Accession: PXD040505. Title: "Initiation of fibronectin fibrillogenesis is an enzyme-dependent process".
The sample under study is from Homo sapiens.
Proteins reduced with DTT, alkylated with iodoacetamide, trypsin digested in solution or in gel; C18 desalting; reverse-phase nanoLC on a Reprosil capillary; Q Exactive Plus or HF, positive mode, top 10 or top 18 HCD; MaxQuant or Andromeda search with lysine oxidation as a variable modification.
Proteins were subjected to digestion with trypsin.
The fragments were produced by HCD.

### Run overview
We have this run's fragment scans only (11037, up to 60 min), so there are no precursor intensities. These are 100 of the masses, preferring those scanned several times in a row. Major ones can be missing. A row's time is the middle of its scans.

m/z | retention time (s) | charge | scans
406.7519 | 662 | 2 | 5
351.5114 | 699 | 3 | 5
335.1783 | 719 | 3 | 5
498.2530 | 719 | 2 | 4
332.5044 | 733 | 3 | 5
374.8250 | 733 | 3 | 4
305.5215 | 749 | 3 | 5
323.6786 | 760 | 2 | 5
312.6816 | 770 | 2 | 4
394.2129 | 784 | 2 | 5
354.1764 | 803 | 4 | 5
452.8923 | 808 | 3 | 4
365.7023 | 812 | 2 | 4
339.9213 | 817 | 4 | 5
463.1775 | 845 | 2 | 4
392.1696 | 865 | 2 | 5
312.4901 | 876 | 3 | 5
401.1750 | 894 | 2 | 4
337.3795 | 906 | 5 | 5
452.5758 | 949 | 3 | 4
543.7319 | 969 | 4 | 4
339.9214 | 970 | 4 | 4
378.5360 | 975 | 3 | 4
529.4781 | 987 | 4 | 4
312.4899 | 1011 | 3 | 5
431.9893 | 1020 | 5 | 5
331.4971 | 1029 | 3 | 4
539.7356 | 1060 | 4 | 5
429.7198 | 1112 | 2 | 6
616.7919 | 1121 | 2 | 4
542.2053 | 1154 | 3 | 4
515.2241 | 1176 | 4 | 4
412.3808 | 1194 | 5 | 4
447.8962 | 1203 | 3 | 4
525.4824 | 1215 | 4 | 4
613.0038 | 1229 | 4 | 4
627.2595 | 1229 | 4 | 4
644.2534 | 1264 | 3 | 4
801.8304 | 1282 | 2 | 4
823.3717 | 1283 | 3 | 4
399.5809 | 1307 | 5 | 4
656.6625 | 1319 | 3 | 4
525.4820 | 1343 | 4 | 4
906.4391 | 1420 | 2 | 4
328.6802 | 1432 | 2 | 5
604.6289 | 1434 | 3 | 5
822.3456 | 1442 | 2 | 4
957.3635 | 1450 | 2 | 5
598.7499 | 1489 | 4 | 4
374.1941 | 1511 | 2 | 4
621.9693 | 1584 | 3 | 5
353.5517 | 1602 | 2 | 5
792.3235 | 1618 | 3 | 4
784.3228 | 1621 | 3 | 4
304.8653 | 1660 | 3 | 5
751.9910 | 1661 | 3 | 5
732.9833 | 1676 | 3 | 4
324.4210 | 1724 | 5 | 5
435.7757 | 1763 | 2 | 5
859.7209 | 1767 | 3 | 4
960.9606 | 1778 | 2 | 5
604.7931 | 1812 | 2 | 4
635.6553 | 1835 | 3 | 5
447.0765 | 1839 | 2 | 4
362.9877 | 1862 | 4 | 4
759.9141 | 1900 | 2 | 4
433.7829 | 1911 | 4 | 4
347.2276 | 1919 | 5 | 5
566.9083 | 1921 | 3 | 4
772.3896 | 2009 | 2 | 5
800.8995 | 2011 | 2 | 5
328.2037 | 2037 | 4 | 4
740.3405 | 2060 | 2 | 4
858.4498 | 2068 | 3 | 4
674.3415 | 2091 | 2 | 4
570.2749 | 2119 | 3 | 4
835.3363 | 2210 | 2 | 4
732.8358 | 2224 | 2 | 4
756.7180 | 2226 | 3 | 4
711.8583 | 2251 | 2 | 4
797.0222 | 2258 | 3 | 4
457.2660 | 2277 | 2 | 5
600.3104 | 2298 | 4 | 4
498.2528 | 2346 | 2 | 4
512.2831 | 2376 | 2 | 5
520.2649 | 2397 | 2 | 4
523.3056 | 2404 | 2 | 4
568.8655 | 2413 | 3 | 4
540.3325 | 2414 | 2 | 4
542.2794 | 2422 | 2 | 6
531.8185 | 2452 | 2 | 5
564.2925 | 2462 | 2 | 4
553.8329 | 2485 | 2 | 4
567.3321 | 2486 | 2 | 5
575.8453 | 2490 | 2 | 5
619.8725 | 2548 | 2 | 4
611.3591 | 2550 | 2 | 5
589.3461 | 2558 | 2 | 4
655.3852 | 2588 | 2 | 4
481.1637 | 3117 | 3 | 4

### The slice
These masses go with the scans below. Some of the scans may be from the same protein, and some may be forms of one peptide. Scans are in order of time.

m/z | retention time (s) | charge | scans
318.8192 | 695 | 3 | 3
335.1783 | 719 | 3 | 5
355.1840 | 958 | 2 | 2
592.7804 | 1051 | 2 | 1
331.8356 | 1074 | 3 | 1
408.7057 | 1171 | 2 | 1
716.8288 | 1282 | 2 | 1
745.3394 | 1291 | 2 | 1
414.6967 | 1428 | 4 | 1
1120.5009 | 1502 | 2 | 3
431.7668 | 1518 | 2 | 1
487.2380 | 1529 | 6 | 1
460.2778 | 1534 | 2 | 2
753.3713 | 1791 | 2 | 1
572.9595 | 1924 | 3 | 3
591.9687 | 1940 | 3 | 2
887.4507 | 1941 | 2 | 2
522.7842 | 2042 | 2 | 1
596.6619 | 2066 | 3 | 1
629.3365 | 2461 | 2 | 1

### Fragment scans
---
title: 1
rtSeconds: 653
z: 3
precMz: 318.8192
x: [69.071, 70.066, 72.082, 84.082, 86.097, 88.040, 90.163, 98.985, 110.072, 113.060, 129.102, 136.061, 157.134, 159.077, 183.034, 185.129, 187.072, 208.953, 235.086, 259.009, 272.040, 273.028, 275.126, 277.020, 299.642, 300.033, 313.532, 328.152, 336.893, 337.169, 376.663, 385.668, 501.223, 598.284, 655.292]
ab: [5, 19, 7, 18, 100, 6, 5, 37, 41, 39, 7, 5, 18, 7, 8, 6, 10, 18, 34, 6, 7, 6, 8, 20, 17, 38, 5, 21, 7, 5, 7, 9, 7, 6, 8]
Sequence: LADGPGHC[Carbamidomethyl]K
Match confidence: high, 90%
Could also be: nothing close
Protein: CD5 antigen-like (CD5L, O43866)
What each peak is:
  70.066 Imm-P
  84.082 Imm-K-NH3
  86.097 Imm-L/I
  88.040 Imm-D
  110.072 Imm-H
  129.102 y1-H2O
  157.134 a2
  159.077 internal-AD-CO
  185.129 b2
  187.072 internal-AD
  299.642 y5^2
  328.152 y6^2
  376.663 y7-H2O^2
  385.668 y7^2
  501.223 y4
  598.284 y5
  655.292 y6

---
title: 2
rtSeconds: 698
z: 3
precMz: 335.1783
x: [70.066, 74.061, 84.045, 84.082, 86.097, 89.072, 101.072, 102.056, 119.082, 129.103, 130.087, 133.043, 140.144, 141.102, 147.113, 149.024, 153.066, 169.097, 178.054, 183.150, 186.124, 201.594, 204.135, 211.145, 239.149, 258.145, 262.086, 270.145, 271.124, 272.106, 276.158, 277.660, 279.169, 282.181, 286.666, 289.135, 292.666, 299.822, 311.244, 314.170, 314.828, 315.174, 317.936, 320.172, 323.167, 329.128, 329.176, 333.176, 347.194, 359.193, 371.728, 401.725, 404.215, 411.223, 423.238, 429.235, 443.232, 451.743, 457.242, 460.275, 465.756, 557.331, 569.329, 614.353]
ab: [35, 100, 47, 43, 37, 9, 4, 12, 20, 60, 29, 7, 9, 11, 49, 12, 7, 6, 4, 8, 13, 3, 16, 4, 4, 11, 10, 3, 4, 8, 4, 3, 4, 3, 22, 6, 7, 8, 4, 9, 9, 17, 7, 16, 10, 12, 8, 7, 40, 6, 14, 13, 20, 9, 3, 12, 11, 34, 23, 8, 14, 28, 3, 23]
Sequence: TALHYAAEK
Match confidence: high, 95%
Could also be: nothing close
Protein: Ankyrin repeat and SOCS box protein 8 (ASB8, Q9H765)
What each peak is:
  74.061 y1^2
  84.045 Imm-E-H2O
  84.082 Imm-K-NH3
  86.097 Imm-L/I
  102.056 Imm-E
  129.103 y1-H2O
  130.087 y1-NH3
  147.113 y1
  258.145 y2-H2O
  276.158 y2
  320.172 b6-H2O^2
  329.176 b6^2
  347.194 y3
  423.238 b4
  443.232 y8-NH3^2
  451.743 y8^2

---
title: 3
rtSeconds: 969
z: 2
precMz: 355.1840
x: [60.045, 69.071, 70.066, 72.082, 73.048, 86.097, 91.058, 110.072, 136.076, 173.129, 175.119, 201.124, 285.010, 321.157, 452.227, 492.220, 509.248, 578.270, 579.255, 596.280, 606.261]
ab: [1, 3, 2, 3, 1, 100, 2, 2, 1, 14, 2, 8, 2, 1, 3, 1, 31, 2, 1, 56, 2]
Sequence: ISGGGYR
Match confidence: very high, 99%
Could also be: nothing close
Protein: Fibrinogen beta chain (FGB, P02675)
What each peak is:
  60.045 Imm-S
  86.097 Imm-L/I
  136.076 Imm-Y
  173.129 a2
  175.119 y1
  201.124 b2
  321.157 y2-NH3
  452.227 y4
  492.220 y5-NH3
  509.248 y5
  578.270 y6-H2O
  579.255 y6-NH3
  596.280 y6

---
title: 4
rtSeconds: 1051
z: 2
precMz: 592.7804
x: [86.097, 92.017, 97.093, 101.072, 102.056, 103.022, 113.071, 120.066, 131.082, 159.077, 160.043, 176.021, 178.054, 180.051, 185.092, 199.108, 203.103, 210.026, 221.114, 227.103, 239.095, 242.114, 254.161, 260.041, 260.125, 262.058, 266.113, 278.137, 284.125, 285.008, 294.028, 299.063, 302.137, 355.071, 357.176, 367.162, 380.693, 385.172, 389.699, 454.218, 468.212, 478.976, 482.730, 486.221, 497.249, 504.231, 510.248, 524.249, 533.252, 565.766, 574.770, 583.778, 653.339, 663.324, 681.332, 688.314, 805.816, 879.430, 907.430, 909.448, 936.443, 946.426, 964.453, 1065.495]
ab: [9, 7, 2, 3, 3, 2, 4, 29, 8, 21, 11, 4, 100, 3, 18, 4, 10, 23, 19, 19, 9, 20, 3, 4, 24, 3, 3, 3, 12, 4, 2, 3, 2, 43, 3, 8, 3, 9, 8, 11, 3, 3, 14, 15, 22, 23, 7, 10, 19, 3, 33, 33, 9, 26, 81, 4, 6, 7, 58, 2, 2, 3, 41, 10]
Sequence: RPGGEPSPEGTT
Match confidence: very high, 99%
Could also be: nothing close
Protein: Fibronectin (FN1, P02751)
What each peak is:
  102.056 y1-H2O
  120.066 y1
  131.082 internal-GT-CO
  159.077 internal-GT
  185.092 internal-PS
  199.108 internal-EP-CO
  203.103 y2-H2O
  221.114 y2
  227.103 internal-EP
  254.161 b2
  260.125 y3-H2O
  266.113 internal-GEP-H2O
  278.137 y3
  284.125 internal-GEP
  380.693 b8-H2O^2
  385.172 internal-PEGT
  389.699 b8^2
  454.218 b9^2
  468.212 internal-PSPEG
  482.730 b10^2
  486.221 y5-H2O
  497.249 b5
  504.231 y5
  524.249 b11-H2O^2
  533.252 b11^2
  583.778 precursor-H2O^2
  653.339 a7
  663.324 b7-H2O
  681.332 b7
  688.314 y7
  879.430 a9
  907.430 b9
  964.453 b10
  1065.495 b11

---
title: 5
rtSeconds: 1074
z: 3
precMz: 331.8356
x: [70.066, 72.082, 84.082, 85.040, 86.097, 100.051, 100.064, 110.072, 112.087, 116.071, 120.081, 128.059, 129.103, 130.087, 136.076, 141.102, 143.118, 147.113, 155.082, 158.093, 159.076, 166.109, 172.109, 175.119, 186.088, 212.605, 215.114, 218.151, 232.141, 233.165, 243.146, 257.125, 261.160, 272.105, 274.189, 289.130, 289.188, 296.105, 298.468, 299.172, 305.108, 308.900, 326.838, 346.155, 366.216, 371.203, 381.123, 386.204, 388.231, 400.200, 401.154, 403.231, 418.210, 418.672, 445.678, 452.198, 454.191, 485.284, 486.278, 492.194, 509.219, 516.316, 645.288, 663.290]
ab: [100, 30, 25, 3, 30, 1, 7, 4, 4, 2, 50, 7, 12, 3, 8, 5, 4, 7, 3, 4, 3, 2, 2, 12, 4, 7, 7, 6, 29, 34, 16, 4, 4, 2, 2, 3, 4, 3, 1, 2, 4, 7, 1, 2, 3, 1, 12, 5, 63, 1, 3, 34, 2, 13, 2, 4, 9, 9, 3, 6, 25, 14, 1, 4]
Sequence: KC[Carbamidomethyl]YGPGVGR
Match confidence: very high, 99%
Could also be: nothing close
Protein: CD5 antigen-like (CD5L, O43866)
What each peak is:
  70.066 Imm-P
  72.082 Imm-V
  84.082 Imm-K-NH3
  112.087 Imm-R-NH3
  136.076 Imm-Y
  155.082 internal-GP
  158.093 y1-NH3
  166.109 y3^2
  175.119 y1
  215.114 y2-NH3
  232.141 y2
  243.146 y5^2
  272.105 b2-NH3
  371.203 y4-NH3
  381.123 internal-C[Carbamidomethyl]YG
  388.231 y4
  452.198 b3
  485.284 y5
  492.194 b4-NH3
  509.219 b4
  645.288 b6-H2O
  663.290 b6

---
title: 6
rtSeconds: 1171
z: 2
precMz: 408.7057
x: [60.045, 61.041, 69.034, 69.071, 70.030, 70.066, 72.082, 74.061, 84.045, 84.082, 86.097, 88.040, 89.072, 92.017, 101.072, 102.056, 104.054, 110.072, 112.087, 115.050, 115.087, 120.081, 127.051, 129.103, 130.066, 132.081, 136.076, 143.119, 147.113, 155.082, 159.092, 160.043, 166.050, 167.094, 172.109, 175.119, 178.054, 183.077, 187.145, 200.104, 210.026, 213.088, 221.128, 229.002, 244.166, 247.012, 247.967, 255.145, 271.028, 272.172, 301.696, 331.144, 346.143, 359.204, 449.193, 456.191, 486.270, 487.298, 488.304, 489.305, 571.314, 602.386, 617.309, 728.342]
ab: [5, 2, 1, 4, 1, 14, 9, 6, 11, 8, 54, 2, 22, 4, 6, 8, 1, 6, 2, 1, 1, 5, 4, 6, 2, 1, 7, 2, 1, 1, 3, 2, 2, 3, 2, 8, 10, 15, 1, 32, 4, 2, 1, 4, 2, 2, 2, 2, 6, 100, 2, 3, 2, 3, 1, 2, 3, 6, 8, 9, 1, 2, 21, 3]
Sequence: AQMVDPR
Match confidence: moderate, 75%
Could also be: nothing close
Protein: Matrix metalloproteinase-9 (MMP9, P14780), if the peptide is right
What each peak is:
  70.066 Imm-P
  72.082 Imm-V
  84.045 Imm-Q-NH3
  88.040 Imm-D
  101.072 Imm-Q
  104.054 Imm-M
  112.087 Imm-R-NH3
  172.109 a2
  175.119 y1
  183.077 b2-NH3
  200.104 b2
  213.088 internal-DP
  255.145 y2-NH3
  272.172 y2
  331.144 b3
  346.143 internal-MVD
  486.270 y4
  617.309 y5
  728.342 y6-NH3

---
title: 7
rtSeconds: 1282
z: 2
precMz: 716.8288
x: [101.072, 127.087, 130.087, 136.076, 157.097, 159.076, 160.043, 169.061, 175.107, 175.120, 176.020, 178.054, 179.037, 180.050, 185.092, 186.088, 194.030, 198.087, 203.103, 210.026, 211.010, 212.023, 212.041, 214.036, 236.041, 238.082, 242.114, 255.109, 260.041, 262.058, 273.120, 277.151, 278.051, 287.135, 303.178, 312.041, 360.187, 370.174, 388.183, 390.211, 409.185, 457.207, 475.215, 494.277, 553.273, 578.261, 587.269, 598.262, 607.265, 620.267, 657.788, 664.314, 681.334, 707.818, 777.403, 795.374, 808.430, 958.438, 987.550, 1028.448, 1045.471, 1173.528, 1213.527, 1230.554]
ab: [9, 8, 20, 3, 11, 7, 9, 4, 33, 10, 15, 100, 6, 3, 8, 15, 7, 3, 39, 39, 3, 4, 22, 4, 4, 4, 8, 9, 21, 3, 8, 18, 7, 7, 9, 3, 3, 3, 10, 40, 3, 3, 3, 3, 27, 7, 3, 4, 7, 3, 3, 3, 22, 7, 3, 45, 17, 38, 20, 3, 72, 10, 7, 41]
Sequence: TTGQSYNQYSQR
Match confidence: very high, 99%
Could also be: nothing close
Protein: Fibronectin (FN1, P02751)
What each peak is:
  101.072 Imm-Q
  136.076 Imm-Y
  159.076 internal-TG
  175.107 a2
  175.120 y1
  185.092 b2-H2O
  186.088 internal-GQ
  203.103 b2
  242.114 b3-H2O
  255.109 internal-GQS-H2O
  273.120 internal-GQS
  287.135 internal-TGQ
  303.178 y2
  360.187 a4
  370.174 b4-H2O
  388.183 b4
  390.211 y3
  457.207 b5-H2O
  475.215 b5
  553.273 y4
  578.261 y9-H2O^2
  587.269 y9^2
  607.265 y10-NH3^2
  620.267 b6-H2O
  657.788 y11-NH3^2
  681.334 y5
  707.818 precursor-H2O^2
  795.374 y6
  958.438 y7
  1028.448 y8-NH3
  1045.471 y8
  1173.528 y9
  1213.527 y10-NH3
  1230.554 y10

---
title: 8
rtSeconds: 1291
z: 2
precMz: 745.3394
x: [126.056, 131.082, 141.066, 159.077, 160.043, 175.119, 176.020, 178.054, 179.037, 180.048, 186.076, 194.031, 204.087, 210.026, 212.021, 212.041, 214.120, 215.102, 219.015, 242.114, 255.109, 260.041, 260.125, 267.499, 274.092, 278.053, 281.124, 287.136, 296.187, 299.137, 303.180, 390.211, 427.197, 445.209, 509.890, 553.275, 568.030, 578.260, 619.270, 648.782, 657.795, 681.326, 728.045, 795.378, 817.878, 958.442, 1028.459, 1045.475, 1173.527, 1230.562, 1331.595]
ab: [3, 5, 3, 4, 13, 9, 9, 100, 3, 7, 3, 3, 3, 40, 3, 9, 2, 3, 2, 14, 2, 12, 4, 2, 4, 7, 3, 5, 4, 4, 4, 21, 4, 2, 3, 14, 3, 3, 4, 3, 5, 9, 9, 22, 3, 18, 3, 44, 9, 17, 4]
Against scan 7, the neutral mass is about 57.02 Da heavier. Shared peaks include that scan's y3, y4, y5, y6, y7, y8, y9 and y10. Shifted by that mass: that scan's b2 to 260.125 (b3 here), b4 to 445.209 (b5 here).
Sequence: GTTGQSYNQYSQR
Match confidence: very high, 99%
Could also be: nothing close
Protein: Fibronectin (FN1, P02751)
What each peak is:
  131.082 a2
  141.066 b2-H2O
  159.077 b2
  175.119 y1
  242.114 b3-H2O
  260.125 b3
  287.136 internal-TGQ
  299.137 b4-H2O
  303.180 y2
  390.211 y3
  427.197 b5-H2O
  445.209 b5
  553.275 y4
  578.260 y9-H2O^2
  657.795 y11-NH3^2
  681.326 y5
  795.378 y6
  958.442 y7
  1028.459 y8-NH3
  1045.475 y8
  1173.527 y9
  1230.562 y10
  1331.595 y11

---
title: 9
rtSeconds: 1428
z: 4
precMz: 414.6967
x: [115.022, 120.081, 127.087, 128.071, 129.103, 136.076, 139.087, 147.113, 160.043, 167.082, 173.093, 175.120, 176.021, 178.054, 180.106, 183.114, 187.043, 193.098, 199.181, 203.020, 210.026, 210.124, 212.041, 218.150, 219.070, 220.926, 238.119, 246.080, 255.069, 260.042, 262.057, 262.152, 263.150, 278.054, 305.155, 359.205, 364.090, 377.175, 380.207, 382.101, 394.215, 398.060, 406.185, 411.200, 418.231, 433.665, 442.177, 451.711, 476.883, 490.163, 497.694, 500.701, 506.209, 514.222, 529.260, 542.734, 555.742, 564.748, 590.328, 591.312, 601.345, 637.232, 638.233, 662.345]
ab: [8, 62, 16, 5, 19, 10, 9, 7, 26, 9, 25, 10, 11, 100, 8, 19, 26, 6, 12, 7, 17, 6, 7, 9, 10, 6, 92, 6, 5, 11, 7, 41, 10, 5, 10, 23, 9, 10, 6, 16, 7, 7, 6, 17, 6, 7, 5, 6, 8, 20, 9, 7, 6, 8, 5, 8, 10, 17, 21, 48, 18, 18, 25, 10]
Sequence: QVGSGVTTDQVQAEAK, carrying a calcium ion in place of two protons (+37.947 Da) at an undetermined site
Match confidence: low, 40%
Could also be: nothing close
Protein: Immunoglobulin heavy constant mu (IGHM, P01871) (or a close relative), if the peptide is right
What each peak is:
  129.103 y1-H2O
  147.113 y1
  210.124 b2-H2O
  218.150 y2
  411.200 b5-H2O
  418.231 y4
  514.222 y9^2
  529.260 y5-NH3
  555.742 y10-H2O^2
  564.748 y10^2

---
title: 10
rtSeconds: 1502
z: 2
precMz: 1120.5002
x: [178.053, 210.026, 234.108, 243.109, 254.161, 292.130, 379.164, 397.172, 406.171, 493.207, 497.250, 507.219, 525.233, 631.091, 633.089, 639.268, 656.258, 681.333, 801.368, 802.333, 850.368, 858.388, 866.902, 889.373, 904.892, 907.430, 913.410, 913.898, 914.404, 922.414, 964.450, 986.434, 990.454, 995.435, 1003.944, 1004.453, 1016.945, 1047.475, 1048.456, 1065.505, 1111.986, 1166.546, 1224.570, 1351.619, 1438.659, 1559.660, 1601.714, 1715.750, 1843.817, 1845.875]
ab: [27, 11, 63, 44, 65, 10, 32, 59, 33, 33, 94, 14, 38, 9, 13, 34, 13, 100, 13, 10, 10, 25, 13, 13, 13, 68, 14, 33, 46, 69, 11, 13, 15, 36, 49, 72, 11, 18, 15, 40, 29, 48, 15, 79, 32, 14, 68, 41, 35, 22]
Compared with scan 4, the neutral mass is about 1055.44 Da heavier. The peaks in common include that scan's b2, b5, b7, b9, b10 and b11. Moved by the same mass: scan 4's y5 to 1559.660 (y14 here).
Sequence: RPGGEPSPEGTTGQSYNQYSQ
Match confidence: very high, 99%
Could also be: nothing close
Protein: Fibronectin (FN1, P02751)
What each peak is:
  234.108 y2
  243.109 internal-NQ
  254.161 b2
  292.130 internal-QY
  379.164 y3-H2O
  397.172 y3
  406.171 internal-YNQ
  493.207 internal-QSYN
  497.250 b5
  507.219 y4-H2O
  525.233 y4
  639.268 y5
  681.333 b7
  801.368 b16^2
  802.333 y6
  858.388 b17^2
  889.373 y7
  907.430 b9
  913.410 b18-H2O^2
  913.898 b18-NH3^2
  914.404 b18-NH3^2 13C
  922.414 b18^2
  964.450 b10
  995.435 b19-NH3^2
  1003.944 b19^2
  1004.453 b19^2 13C
  1047.475 b20^2
  1048.456 b11-NH3
  1065.505 b11
  1111.986 precursor-NH3^2
  1166.546 b12
  1351.619 b14
  1438.659 b15
  1559.660 y14
  1601.714 b16
  1715.750 b17
  1843.817 b18

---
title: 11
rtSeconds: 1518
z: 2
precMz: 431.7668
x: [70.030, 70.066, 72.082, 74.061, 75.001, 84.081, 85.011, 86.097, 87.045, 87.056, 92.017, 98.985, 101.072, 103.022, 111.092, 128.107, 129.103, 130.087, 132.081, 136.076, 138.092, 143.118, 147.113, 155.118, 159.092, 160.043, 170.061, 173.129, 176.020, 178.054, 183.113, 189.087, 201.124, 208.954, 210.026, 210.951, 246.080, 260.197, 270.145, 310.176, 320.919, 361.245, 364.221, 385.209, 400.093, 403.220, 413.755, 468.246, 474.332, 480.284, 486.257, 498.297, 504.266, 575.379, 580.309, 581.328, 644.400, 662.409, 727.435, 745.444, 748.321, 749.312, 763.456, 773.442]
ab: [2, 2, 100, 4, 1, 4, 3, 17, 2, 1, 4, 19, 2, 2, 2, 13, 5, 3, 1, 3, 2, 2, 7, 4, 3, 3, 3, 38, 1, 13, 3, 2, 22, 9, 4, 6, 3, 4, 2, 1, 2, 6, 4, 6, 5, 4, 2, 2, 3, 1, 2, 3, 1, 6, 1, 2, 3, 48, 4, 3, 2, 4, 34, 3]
Sequence: VTSTLTIK
Match confidence: very high, 99%
Could also be: nothing close
Protein: Immunoglobulin heavy constant mu (IGHM, P01871) (or a close relative)
What each peak is:
  72.082 Imm-V
  74.061 Imm-T
  84.081 Imm-K-NH3
  86.097 Imm-L/I
  129.103 y1-H2O
  130.087 y1-NH3
  147.113 y1
  173.129 a2
  183.113 b2-H2O
  189.087 internal-TS
  201.124 b2
  260.197 y2
  270.145 b3-H2O
  361.245 y3
  403.220 internal-TSTL
  474.332 y4
  575.379 y5
  644.400 y6-H2O
  662.409 y6
  745.444 y7-H2O
  763.456 y7

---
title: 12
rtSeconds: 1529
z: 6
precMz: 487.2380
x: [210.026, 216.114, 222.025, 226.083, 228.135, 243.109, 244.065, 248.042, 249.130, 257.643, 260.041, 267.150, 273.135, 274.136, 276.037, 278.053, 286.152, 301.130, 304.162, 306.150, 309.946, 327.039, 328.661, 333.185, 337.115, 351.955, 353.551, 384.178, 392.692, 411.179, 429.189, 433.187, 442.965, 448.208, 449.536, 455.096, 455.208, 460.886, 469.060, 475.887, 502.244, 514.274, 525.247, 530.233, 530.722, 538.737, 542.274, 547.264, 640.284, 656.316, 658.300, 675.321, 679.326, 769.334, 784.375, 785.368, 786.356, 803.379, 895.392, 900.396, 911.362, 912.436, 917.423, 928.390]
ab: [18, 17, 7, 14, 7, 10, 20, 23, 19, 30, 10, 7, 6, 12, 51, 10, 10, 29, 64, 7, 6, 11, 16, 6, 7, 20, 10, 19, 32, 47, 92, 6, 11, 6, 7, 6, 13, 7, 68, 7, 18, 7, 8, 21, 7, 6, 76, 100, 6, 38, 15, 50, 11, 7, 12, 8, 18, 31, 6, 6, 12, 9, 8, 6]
Sequence: unassigned

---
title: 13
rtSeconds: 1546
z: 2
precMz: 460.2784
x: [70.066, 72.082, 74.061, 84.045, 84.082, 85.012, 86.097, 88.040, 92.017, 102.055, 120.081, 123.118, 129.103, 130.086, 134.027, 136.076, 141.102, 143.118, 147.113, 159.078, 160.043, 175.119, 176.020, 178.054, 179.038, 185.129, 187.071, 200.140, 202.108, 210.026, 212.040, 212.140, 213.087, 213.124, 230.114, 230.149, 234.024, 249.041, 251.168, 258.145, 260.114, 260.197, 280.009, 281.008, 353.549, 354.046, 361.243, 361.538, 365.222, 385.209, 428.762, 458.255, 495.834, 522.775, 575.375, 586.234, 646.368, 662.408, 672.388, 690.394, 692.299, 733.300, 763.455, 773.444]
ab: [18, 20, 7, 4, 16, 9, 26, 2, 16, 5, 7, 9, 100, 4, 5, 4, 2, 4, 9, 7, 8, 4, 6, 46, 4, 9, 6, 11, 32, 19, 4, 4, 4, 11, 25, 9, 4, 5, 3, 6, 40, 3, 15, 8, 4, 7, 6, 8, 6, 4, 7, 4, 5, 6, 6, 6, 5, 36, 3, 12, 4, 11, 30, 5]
Compared with scan 11, this peptide measures about 57.02 Da heavier. Shared peaks include that scan's y1, y2, y3, y5, y6 and y7. Shifted by that mass: scan 11's b2 to 258.145.
Sequence: [Carbamidomethyl]-VTSTLTIK
Match confidence: high, 85%
Could also be: nothing close
Protein: Immunoglobulin heavy constant mu (IGHM, P01871) (or a close relative)
What each peak is:
  72.082 Imm-V
  74.061 Imm-T
  84.082 Imm-K-NH3
  86.097 Imm-L/I
  129.103 a1
  130.086 y1-NH3
  147.113 y1
  230.149 a2
  258.145 b2
  260.197 y2
  361.243 y3
  575.375 y5
  662.408 y6
  763.455 y7
  773.444 b7

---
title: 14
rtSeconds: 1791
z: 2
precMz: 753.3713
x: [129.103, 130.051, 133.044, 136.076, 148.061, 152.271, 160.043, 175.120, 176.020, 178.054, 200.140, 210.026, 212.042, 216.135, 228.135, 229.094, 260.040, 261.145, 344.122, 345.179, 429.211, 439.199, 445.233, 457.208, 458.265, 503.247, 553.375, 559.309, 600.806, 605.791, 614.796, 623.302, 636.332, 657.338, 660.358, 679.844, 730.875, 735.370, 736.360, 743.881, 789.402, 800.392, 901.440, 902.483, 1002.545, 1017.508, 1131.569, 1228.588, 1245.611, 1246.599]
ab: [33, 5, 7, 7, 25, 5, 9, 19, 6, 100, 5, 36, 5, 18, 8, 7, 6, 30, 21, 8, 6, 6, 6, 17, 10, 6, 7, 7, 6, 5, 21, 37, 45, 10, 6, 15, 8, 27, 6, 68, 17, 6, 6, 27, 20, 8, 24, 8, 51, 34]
Sequence: SKELTTEIDNNIE
Match confidence: very high, 99%
Could also be: nothing close
Protein: Keratin, type I cytoskeletal 10 (KRT10, P13645) (or a close relative)
What each peak is:
  130.051 y1-H2O
  148.061 y1
  216.135 b2
  261.145 y2
  344.122 internal-DNN
  345.179 b3
  445.233 internal-ELTT
  457.208 internal-IDNN
  458.265 b4
  559.309 b5
  614.796 b11-NH3^2
  623.302 b11^2
  660.358 b6
  679.844 b12^2
  789.402 b7
  902.483 b8
  1017.508 b9
  1131.569 b10
  1228.588 b11-NH3
  1245.611 b11

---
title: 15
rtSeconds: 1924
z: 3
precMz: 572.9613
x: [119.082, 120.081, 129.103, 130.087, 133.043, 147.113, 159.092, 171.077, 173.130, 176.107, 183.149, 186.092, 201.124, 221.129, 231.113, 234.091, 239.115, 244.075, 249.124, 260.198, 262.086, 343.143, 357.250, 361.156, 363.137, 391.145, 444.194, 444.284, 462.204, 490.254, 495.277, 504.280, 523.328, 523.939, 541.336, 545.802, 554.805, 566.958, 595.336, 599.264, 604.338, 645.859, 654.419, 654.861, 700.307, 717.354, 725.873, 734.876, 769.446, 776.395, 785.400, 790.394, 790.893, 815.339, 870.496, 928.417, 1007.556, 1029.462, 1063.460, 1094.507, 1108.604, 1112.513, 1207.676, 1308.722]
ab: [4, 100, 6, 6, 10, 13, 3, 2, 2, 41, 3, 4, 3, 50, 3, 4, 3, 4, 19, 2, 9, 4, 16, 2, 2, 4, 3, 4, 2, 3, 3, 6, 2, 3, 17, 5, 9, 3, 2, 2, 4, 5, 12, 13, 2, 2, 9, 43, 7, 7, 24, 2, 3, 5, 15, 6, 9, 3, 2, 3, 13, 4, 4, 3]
Sequence: FTC[Carbamidomethyl]TVTHTDLPSPLK
Match confidence: very high, 99%
Could also be: nothing close
Protein: Immunoglobulin heavy constant mu (IGHM, P01871) (or a close relative)
What each peak is:
  120.081 Imm-F
  129.103 y1-H2O
  130.087 y1-NH3
  133.043 Imm-C(cam)
  147.113 y1
  173.130 internal-TV-CO
  201.124 internal-TV
  221.129 a2
  231.113 b2-H2O
  234.091 internal-TC[Carbamidomethyl]-CO
  239.115 internal-TH
  244.075 internal-TC[Carbamidomethyl]-H2O
  249.124 b2
  260.198 y2
  262.086 internal-TC[Carbamidomethyl]
  343.143 internal-C[Carbamidomethyl]TV-H2O
  357.250 y3
  361.156 internal-C[Carbamidomethyl]TV
  363.137 internal-TC[Carbamidomethyl]T
  391.145 b3-H2O
  444.284 y4
  462.204 internal-TC[Carbamidomethyl]TV
  490.254 y13^3
  495.277 y9-H2O^2
  504.280 y9^2
  523.328 y5-H2O
  523.939 y14^3
  541.336 y5
  545.802 y10-H2O^2
  554.805 y10^2
  566.958 precursor-H2O^3
  595.336 y11-H2O^2
  604.338 y11^2
  645.859 y12-H2O^2
  654.419 y6
  654.861 y12^2
  725.873 y13-H2O^2
  734.876 y13^2
  769.446 y7
  776.395 y14-H2O^2
  785.400 y14^2
  870.496 y8
  1007.556 y9
  1063.460 b9
  1108.604 y10
  1207.676 y11
  1308.722 y12

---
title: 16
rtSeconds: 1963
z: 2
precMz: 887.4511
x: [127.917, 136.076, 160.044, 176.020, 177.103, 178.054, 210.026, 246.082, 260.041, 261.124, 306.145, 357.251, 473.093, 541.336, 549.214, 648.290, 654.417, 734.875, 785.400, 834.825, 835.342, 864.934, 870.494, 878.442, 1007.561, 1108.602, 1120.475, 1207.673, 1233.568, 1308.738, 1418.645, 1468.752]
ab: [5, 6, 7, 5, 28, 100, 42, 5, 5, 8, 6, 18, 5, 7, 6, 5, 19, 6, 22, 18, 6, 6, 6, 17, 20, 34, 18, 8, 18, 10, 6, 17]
Against scan 15, this peptide measures about 57.03 Da heavier. Recurring here: that scan's y5, y6, y8, y9, y10, y11, y13^2 and y14^2. Moved by the same mass: scan 15's b2 to 306.145, b9 to 1120.475.
Sequence: [Carbamidomethyl]-FTC[Carbamidomethyl]TVTHTDLPSPLK
Match confidence: moderate, 75%
Could also be: nothing close
Protein: Immunoglobulin heavy constant mu (IGHM, P01871) (or a close relative), if the peptide is right
What each peak is:
  177.103 a1
  306.145 b2
  357.251 y3
  541.336 y5
  549.214 b4-H2O
  648.290 b5-H2O
  654.417 y6
  734.875 y13^2
  785.400 y14^2
  870.494 y8
  878.442 precursor-H2O^2
  1007.561 y9
  1108.602 y10
  1120.475 b9
  1207.673 y11
  1233.568 b10
  1468.752 y13

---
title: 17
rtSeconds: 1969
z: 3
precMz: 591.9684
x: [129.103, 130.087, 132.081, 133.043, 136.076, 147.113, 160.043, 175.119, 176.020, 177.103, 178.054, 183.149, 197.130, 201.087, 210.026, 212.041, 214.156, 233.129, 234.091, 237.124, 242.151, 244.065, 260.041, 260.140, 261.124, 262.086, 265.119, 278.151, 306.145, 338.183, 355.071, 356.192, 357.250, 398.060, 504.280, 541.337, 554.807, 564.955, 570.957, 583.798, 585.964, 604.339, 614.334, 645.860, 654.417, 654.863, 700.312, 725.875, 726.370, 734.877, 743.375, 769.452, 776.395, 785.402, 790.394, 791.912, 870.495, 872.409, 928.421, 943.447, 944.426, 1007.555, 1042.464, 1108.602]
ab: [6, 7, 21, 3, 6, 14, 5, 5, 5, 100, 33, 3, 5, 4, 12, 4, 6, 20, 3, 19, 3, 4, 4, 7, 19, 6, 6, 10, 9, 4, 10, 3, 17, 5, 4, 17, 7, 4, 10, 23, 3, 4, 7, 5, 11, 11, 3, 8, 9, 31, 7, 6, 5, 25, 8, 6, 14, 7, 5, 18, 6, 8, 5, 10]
Relative to scan 15, this peptide measures about 57.02 Da heavier. Recurring here: that scan's y9, y9^2, y10, y10^2, y11^2, y12^2, y13^2 and y14^2. Moved by the same mass: scan 15's b2 to 306.145.
Sequence: [Carbamidomethyl]-FTC[Carbamidomethyl]TVTHTDLPSPLK
Match confidence: high, 85%
Could also be: nothing close
Protein: Immunoglobulin heavy constant mu (IGHM, P01871) (or a close relative)
What each peak is:
  129.103 y1-H2O
  130.087 y1-NH3
  133.043 Imm-C(cam)
  147.113 y1
  177.103 a1
  234.091 internal-TC[Carbamidomethyl]-CO
  262.086 internal-TC[Carbamidomethyl]
  278.151 a2
  306.145 b2
  338.183 internal-VTH
  357.250 y3
  504.280 y9^2
  541.337 y5
  554.807 y10^2
  585.964 precursor-H2O^3
  604.339 y11^2
  645.860 y12-H2O^2
  654.417 y6
  654.863 y12^2
  725.875 y13-H2O^2
  726.370 y13-NH3^2
  734.877 y13^2
  769.452 y7
  776.395 y14-H2O^2
  785.402 y14^2
  870.495 y8
  1007.555 y9
  1108.602 y10

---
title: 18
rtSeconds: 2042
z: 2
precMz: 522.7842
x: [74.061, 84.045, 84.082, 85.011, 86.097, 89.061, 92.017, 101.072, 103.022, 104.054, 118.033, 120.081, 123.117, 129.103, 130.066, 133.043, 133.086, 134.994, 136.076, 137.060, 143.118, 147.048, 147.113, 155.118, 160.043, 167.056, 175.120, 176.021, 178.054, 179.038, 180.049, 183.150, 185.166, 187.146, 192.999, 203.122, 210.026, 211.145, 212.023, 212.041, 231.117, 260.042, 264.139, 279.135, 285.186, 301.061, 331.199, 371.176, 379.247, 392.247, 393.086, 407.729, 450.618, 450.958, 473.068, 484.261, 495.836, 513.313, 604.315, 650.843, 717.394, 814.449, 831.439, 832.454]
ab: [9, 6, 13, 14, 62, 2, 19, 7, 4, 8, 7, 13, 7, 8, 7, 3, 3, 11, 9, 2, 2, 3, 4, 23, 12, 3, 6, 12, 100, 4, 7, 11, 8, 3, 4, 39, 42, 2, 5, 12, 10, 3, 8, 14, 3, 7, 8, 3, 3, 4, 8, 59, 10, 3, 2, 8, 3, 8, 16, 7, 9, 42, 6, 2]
Sequence: VMPIC[Carbamidomethyl]LPSK
Match confidence: moderate, 65%
Could also be: nothing close
Protein: Haptoglobin (HP, P00738) (or a close relative), if the peptide is right
What each peak is:
  84.082 Imm-K-NH3
  86.097 Imm-L/I
  104.054 Imm-M
  129.103 y1-H2O
  133.043 Imm-C(cam)
  147.113 y1
  203.122 a2
  231.117 b2
  331.199 y3
  371.176 internal-PIC[Carbamidomethyl]
  407.729 y7^2
  484.261 internal-PIC[Carbamidomethyl]L
  604.315 y5
  717.394 y6
  814.449 y7

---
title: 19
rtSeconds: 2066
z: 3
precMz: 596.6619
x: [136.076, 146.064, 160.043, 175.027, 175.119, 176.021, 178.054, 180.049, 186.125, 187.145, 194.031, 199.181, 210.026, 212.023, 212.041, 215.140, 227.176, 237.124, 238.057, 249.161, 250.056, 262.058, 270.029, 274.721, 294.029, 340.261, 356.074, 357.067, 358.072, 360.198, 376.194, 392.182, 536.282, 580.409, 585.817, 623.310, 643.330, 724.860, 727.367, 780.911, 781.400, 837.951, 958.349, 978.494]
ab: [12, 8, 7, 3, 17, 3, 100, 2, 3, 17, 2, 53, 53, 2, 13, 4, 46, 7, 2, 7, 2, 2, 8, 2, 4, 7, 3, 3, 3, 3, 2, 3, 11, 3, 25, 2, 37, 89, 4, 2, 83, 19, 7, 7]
Sequence: unassigned

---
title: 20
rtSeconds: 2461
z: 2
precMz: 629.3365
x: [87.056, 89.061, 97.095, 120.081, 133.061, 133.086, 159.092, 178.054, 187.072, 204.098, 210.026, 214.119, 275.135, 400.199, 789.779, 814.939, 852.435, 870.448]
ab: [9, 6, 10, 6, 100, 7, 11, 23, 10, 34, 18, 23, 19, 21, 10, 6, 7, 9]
Sequence: VNWIQQTIAAN
Match confidence: very high, 99%
Could also be: nothing close
Protein: Trypsin (P00761, Sus scrofa), a common contaminant
What each peak is:
  87.056 Imm-N
  133.061 y1
  159.092 Imm-W
  187.072 y2-NH3
  204.098 y2
  214.119 b2
  275.135 y3
  400.199 b3
  852.435 b7-H2O
  870.448 b7

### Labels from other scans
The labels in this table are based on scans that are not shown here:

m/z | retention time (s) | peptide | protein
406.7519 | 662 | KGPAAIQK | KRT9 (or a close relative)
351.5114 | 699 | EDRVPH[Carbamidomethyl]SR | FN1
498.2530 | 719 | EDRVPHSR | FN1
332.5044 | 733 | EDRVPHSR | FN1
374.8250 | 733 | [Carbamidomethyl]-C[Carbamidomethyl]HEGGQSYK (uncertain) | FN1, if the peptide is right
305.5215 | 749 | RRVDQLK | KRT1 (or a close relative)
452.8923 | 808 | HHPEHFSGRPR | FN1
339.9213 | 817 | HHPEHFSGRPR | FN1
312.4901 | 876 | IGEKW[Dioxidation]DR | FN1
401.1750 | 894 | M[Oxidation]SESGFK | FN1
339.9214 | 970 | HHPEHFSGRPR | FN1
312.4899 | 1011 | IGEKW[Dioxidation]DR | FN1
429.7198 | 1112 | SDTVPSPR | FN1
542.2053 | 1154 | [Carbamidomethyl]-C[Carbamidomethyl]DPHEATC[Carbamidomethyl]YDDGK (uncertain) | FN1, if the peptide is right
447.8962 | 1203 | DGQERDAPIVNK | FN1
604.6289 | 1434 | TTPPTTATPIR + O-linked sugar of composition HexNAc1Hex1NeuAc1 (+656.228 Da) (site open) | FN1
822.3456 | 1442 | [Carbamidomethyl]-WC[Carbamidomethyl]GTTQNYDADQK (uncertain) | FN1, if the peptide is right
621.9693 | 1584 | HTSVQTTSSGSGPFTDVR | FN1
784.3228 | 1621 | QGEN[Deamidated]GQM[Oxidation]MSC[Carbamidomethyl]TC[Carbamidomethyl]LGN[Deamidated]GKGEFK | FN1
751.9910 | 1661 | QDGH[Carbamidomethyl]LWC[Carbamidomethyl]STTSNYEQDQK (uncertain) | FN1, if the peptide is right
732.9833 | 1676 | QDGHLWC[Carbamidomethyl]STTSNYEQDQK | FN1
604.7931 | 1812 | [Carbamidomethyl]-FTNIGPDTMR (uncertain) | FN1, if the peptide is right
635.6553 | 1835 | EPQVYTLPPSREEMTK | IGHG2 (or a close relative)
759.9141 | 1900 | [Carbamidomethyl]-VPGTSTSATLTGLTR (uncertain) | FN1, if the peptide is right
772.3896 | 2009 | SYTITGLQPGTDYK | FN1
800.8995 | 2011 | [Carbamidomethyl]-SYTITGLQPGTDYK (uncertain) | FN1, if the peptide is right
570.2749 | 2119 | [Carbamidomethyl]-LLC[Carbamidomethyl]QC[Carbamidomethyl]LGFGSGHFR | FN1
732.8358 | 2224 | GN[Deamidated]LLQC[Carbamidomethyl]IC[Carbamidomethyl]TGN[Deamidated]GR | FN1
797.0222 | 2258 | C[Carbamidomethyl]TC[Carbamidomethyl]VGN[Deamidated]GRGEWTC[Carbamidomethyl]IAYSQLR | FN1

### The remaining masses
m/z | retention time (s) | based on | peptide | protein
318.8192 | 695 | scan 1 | LADGPGHC[Carbamidomethyl]K | CD5L
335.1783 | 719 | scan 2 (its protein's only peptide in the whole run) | TALHYAAEK | ASB8 (rests on one peptide)
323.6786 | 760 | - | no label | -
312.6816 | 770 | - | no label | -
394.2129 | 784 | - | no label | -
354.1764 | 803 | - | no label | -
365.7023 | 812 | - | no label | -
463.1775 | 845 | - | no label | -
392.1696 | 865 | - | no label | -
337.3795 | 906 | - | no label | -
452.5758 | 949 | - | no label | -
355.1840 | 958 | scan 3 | ISGGGYR | FGB
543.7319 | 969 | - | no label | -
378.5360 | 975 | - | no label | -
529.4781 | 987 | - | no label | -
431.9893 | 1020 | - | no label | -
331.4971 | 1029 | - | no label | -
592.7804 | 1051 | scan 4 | RPGGEPSPEGTT | FN1
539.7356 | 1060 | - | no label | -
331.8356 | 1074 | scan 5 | KC[Carbamidomethyl]YGPGVGR | CD5L
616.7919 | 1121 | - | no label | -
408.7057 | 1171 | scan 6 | AQMVDPR (uncertain) | MMP9, if the peptide is right
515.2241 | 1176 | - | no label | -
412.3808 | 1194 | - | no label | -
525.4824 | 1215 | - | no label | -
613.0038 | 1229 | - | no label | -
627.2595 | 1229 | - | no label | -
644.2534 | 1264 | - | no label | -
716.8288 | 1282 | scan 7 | TTGQSYNQYSQR | FN1
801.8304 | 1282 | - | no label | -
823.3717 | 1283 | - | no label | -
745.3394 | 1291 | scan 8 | GTTGQSYNQYSQR | FN1
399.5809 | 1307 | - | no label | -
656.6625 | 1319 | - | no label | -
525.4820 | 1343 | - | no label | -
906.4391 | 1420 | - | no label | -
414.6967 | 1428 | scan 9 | QVGSGVTTDQVQAEAK with a calcium ion in place of two protons (+37.947 Da); the site is not settled (only a guess) | IGHM (or a close relative), if the peptide is right
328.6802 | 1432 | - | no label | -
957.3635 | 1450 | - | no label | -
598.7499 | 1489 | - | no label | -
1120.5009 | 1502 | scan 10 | RPGGEPSPEGTTGQSYNQYSQ | FN1
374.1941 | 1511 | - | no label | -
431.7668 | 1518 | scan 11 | VTSTLTIK | IGHM (or a close relative)
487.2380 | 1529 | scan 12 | no label | -
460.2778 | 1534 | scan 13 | [Carbamidomethyl]-VTSTLTIK | IGHM (or a close relative)
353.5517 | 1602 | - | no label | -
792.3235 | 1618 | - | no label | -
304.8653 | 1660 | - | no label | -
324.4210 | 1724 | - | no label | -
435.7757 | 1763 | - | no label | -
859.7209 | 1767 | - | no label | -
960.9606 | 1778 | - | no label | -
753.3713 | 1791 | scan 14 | SKELTTEIDNNIE | KRT10 (or a close relative)
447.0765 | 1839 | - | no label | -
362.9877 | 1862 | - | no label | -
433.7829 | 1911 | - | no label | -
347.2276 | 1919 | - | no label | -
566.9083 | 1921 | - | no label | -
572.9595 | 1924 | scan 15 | FTC[Carbamidomethyl]TVTHTDLPSPLK | IGHM (or a close relative)
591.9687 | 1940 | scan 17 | [Carbamidomethyl]-FTC[Carbamidomethyl]TVTHTDLPSPLK | IGHM (or a close relative)
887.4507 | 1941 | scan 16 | [Carbamidomethyl]-FTC[Carbamidomethyl]TVTHTDLPSPLK (uncertain) | IGHM (or a close relative), if the peptide is right
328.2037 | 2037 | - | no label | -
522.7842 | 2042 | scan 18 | VMPIC[Carbamidomethyl]LPSK (uncertain) | HP (or a close relative), if the peptide is right
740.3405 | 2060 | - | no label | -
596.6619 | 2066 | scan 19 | no label | -
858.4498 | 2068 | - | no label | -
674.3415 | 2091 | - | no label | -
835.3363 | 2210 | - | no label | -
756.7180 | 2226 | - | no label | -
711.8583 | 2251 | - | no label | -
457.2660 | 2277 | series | probably an ethoxylated polymer, in a series 44.026 Da apart in neutral mass | -
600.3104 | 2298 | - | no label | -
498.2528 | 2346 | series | probably an ethoxylated polymer, in a series 44.026 Da apart in neutral mass | -
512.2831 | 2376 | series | probably an ethoxylated polymer, in a series 44.026 Da apart in neutral mass | -
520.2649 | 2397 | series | probably an ethoxylated polymer, in a series 44.026 Da apart in neutral mass | -
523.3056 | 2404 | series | probably an ethoxylated polymer, in a series 44.026 Da apart in neutral mass | -
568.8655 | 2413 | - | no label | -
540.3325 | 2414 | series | probably an ethoxylated polymer, in a series 44.026 Da apart in neutral mass | -
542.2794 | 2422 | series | probably an ethoxylated polymer, in a series 44.026 Da apart in neutral mass | -
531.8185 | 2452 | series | probably an ethoxylated polymer, in a series 44.026 Da apart in neutral mass | -
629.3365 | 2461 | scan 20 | VNWIQQTIAAN | Trypsin (P00761) of Sus scrofa, a contaminant
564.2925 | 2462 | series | probably an ethoxylated polymer, in a series 44.026 Da apart in neutral mass | -
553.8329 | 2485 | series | probably an ethoxylated polymer, in a series 44.026 Da apart in neutral mass | -
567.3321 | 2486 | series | probably an ethoxylated polymer, in a series 44.026 Da apart in neutral mass | -
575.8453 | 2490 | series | probably an ethoxylated polymer, in a series 44.026 Da apart in neutral mass | -
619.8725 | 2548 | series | probably an ethoxylated polymer, in a series 44.026 Da apart in neutral mass | -
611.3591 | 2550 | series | probably an ethoxylated polymer, in a series 44.026 Da apart in neutral mass | -
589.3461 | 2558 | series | probably an ethoxylated polymer, in a series 44.026 Da apart in neutral mass | -
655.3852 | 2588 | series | probably an ethoxylated polymer, in a series 44.026 Da apart in neutral mass | -
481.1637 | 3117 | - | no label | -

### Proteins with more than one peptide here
- Scans 1 and 5: 2 peptides of CD5 antigen-like (CD5L, O43866). These scans cover residues 140-148 and 299-307 of its 347 residues.
- Scans 4, 7, 8 and 10: 4 peptides of Fibronectin (FN1, P02751). These scans cover residues 2426-2447 of its 2477 residues.
- Scans 11, 13, 15 and 17: 2 peptides of Immunoglobulin heavy constant mu (IGHM, P01871). These scans cover residues 178-185 and 301-315 of its 474 residues. Each could also come from a close relative. Scans 9 and 16 may belong here too.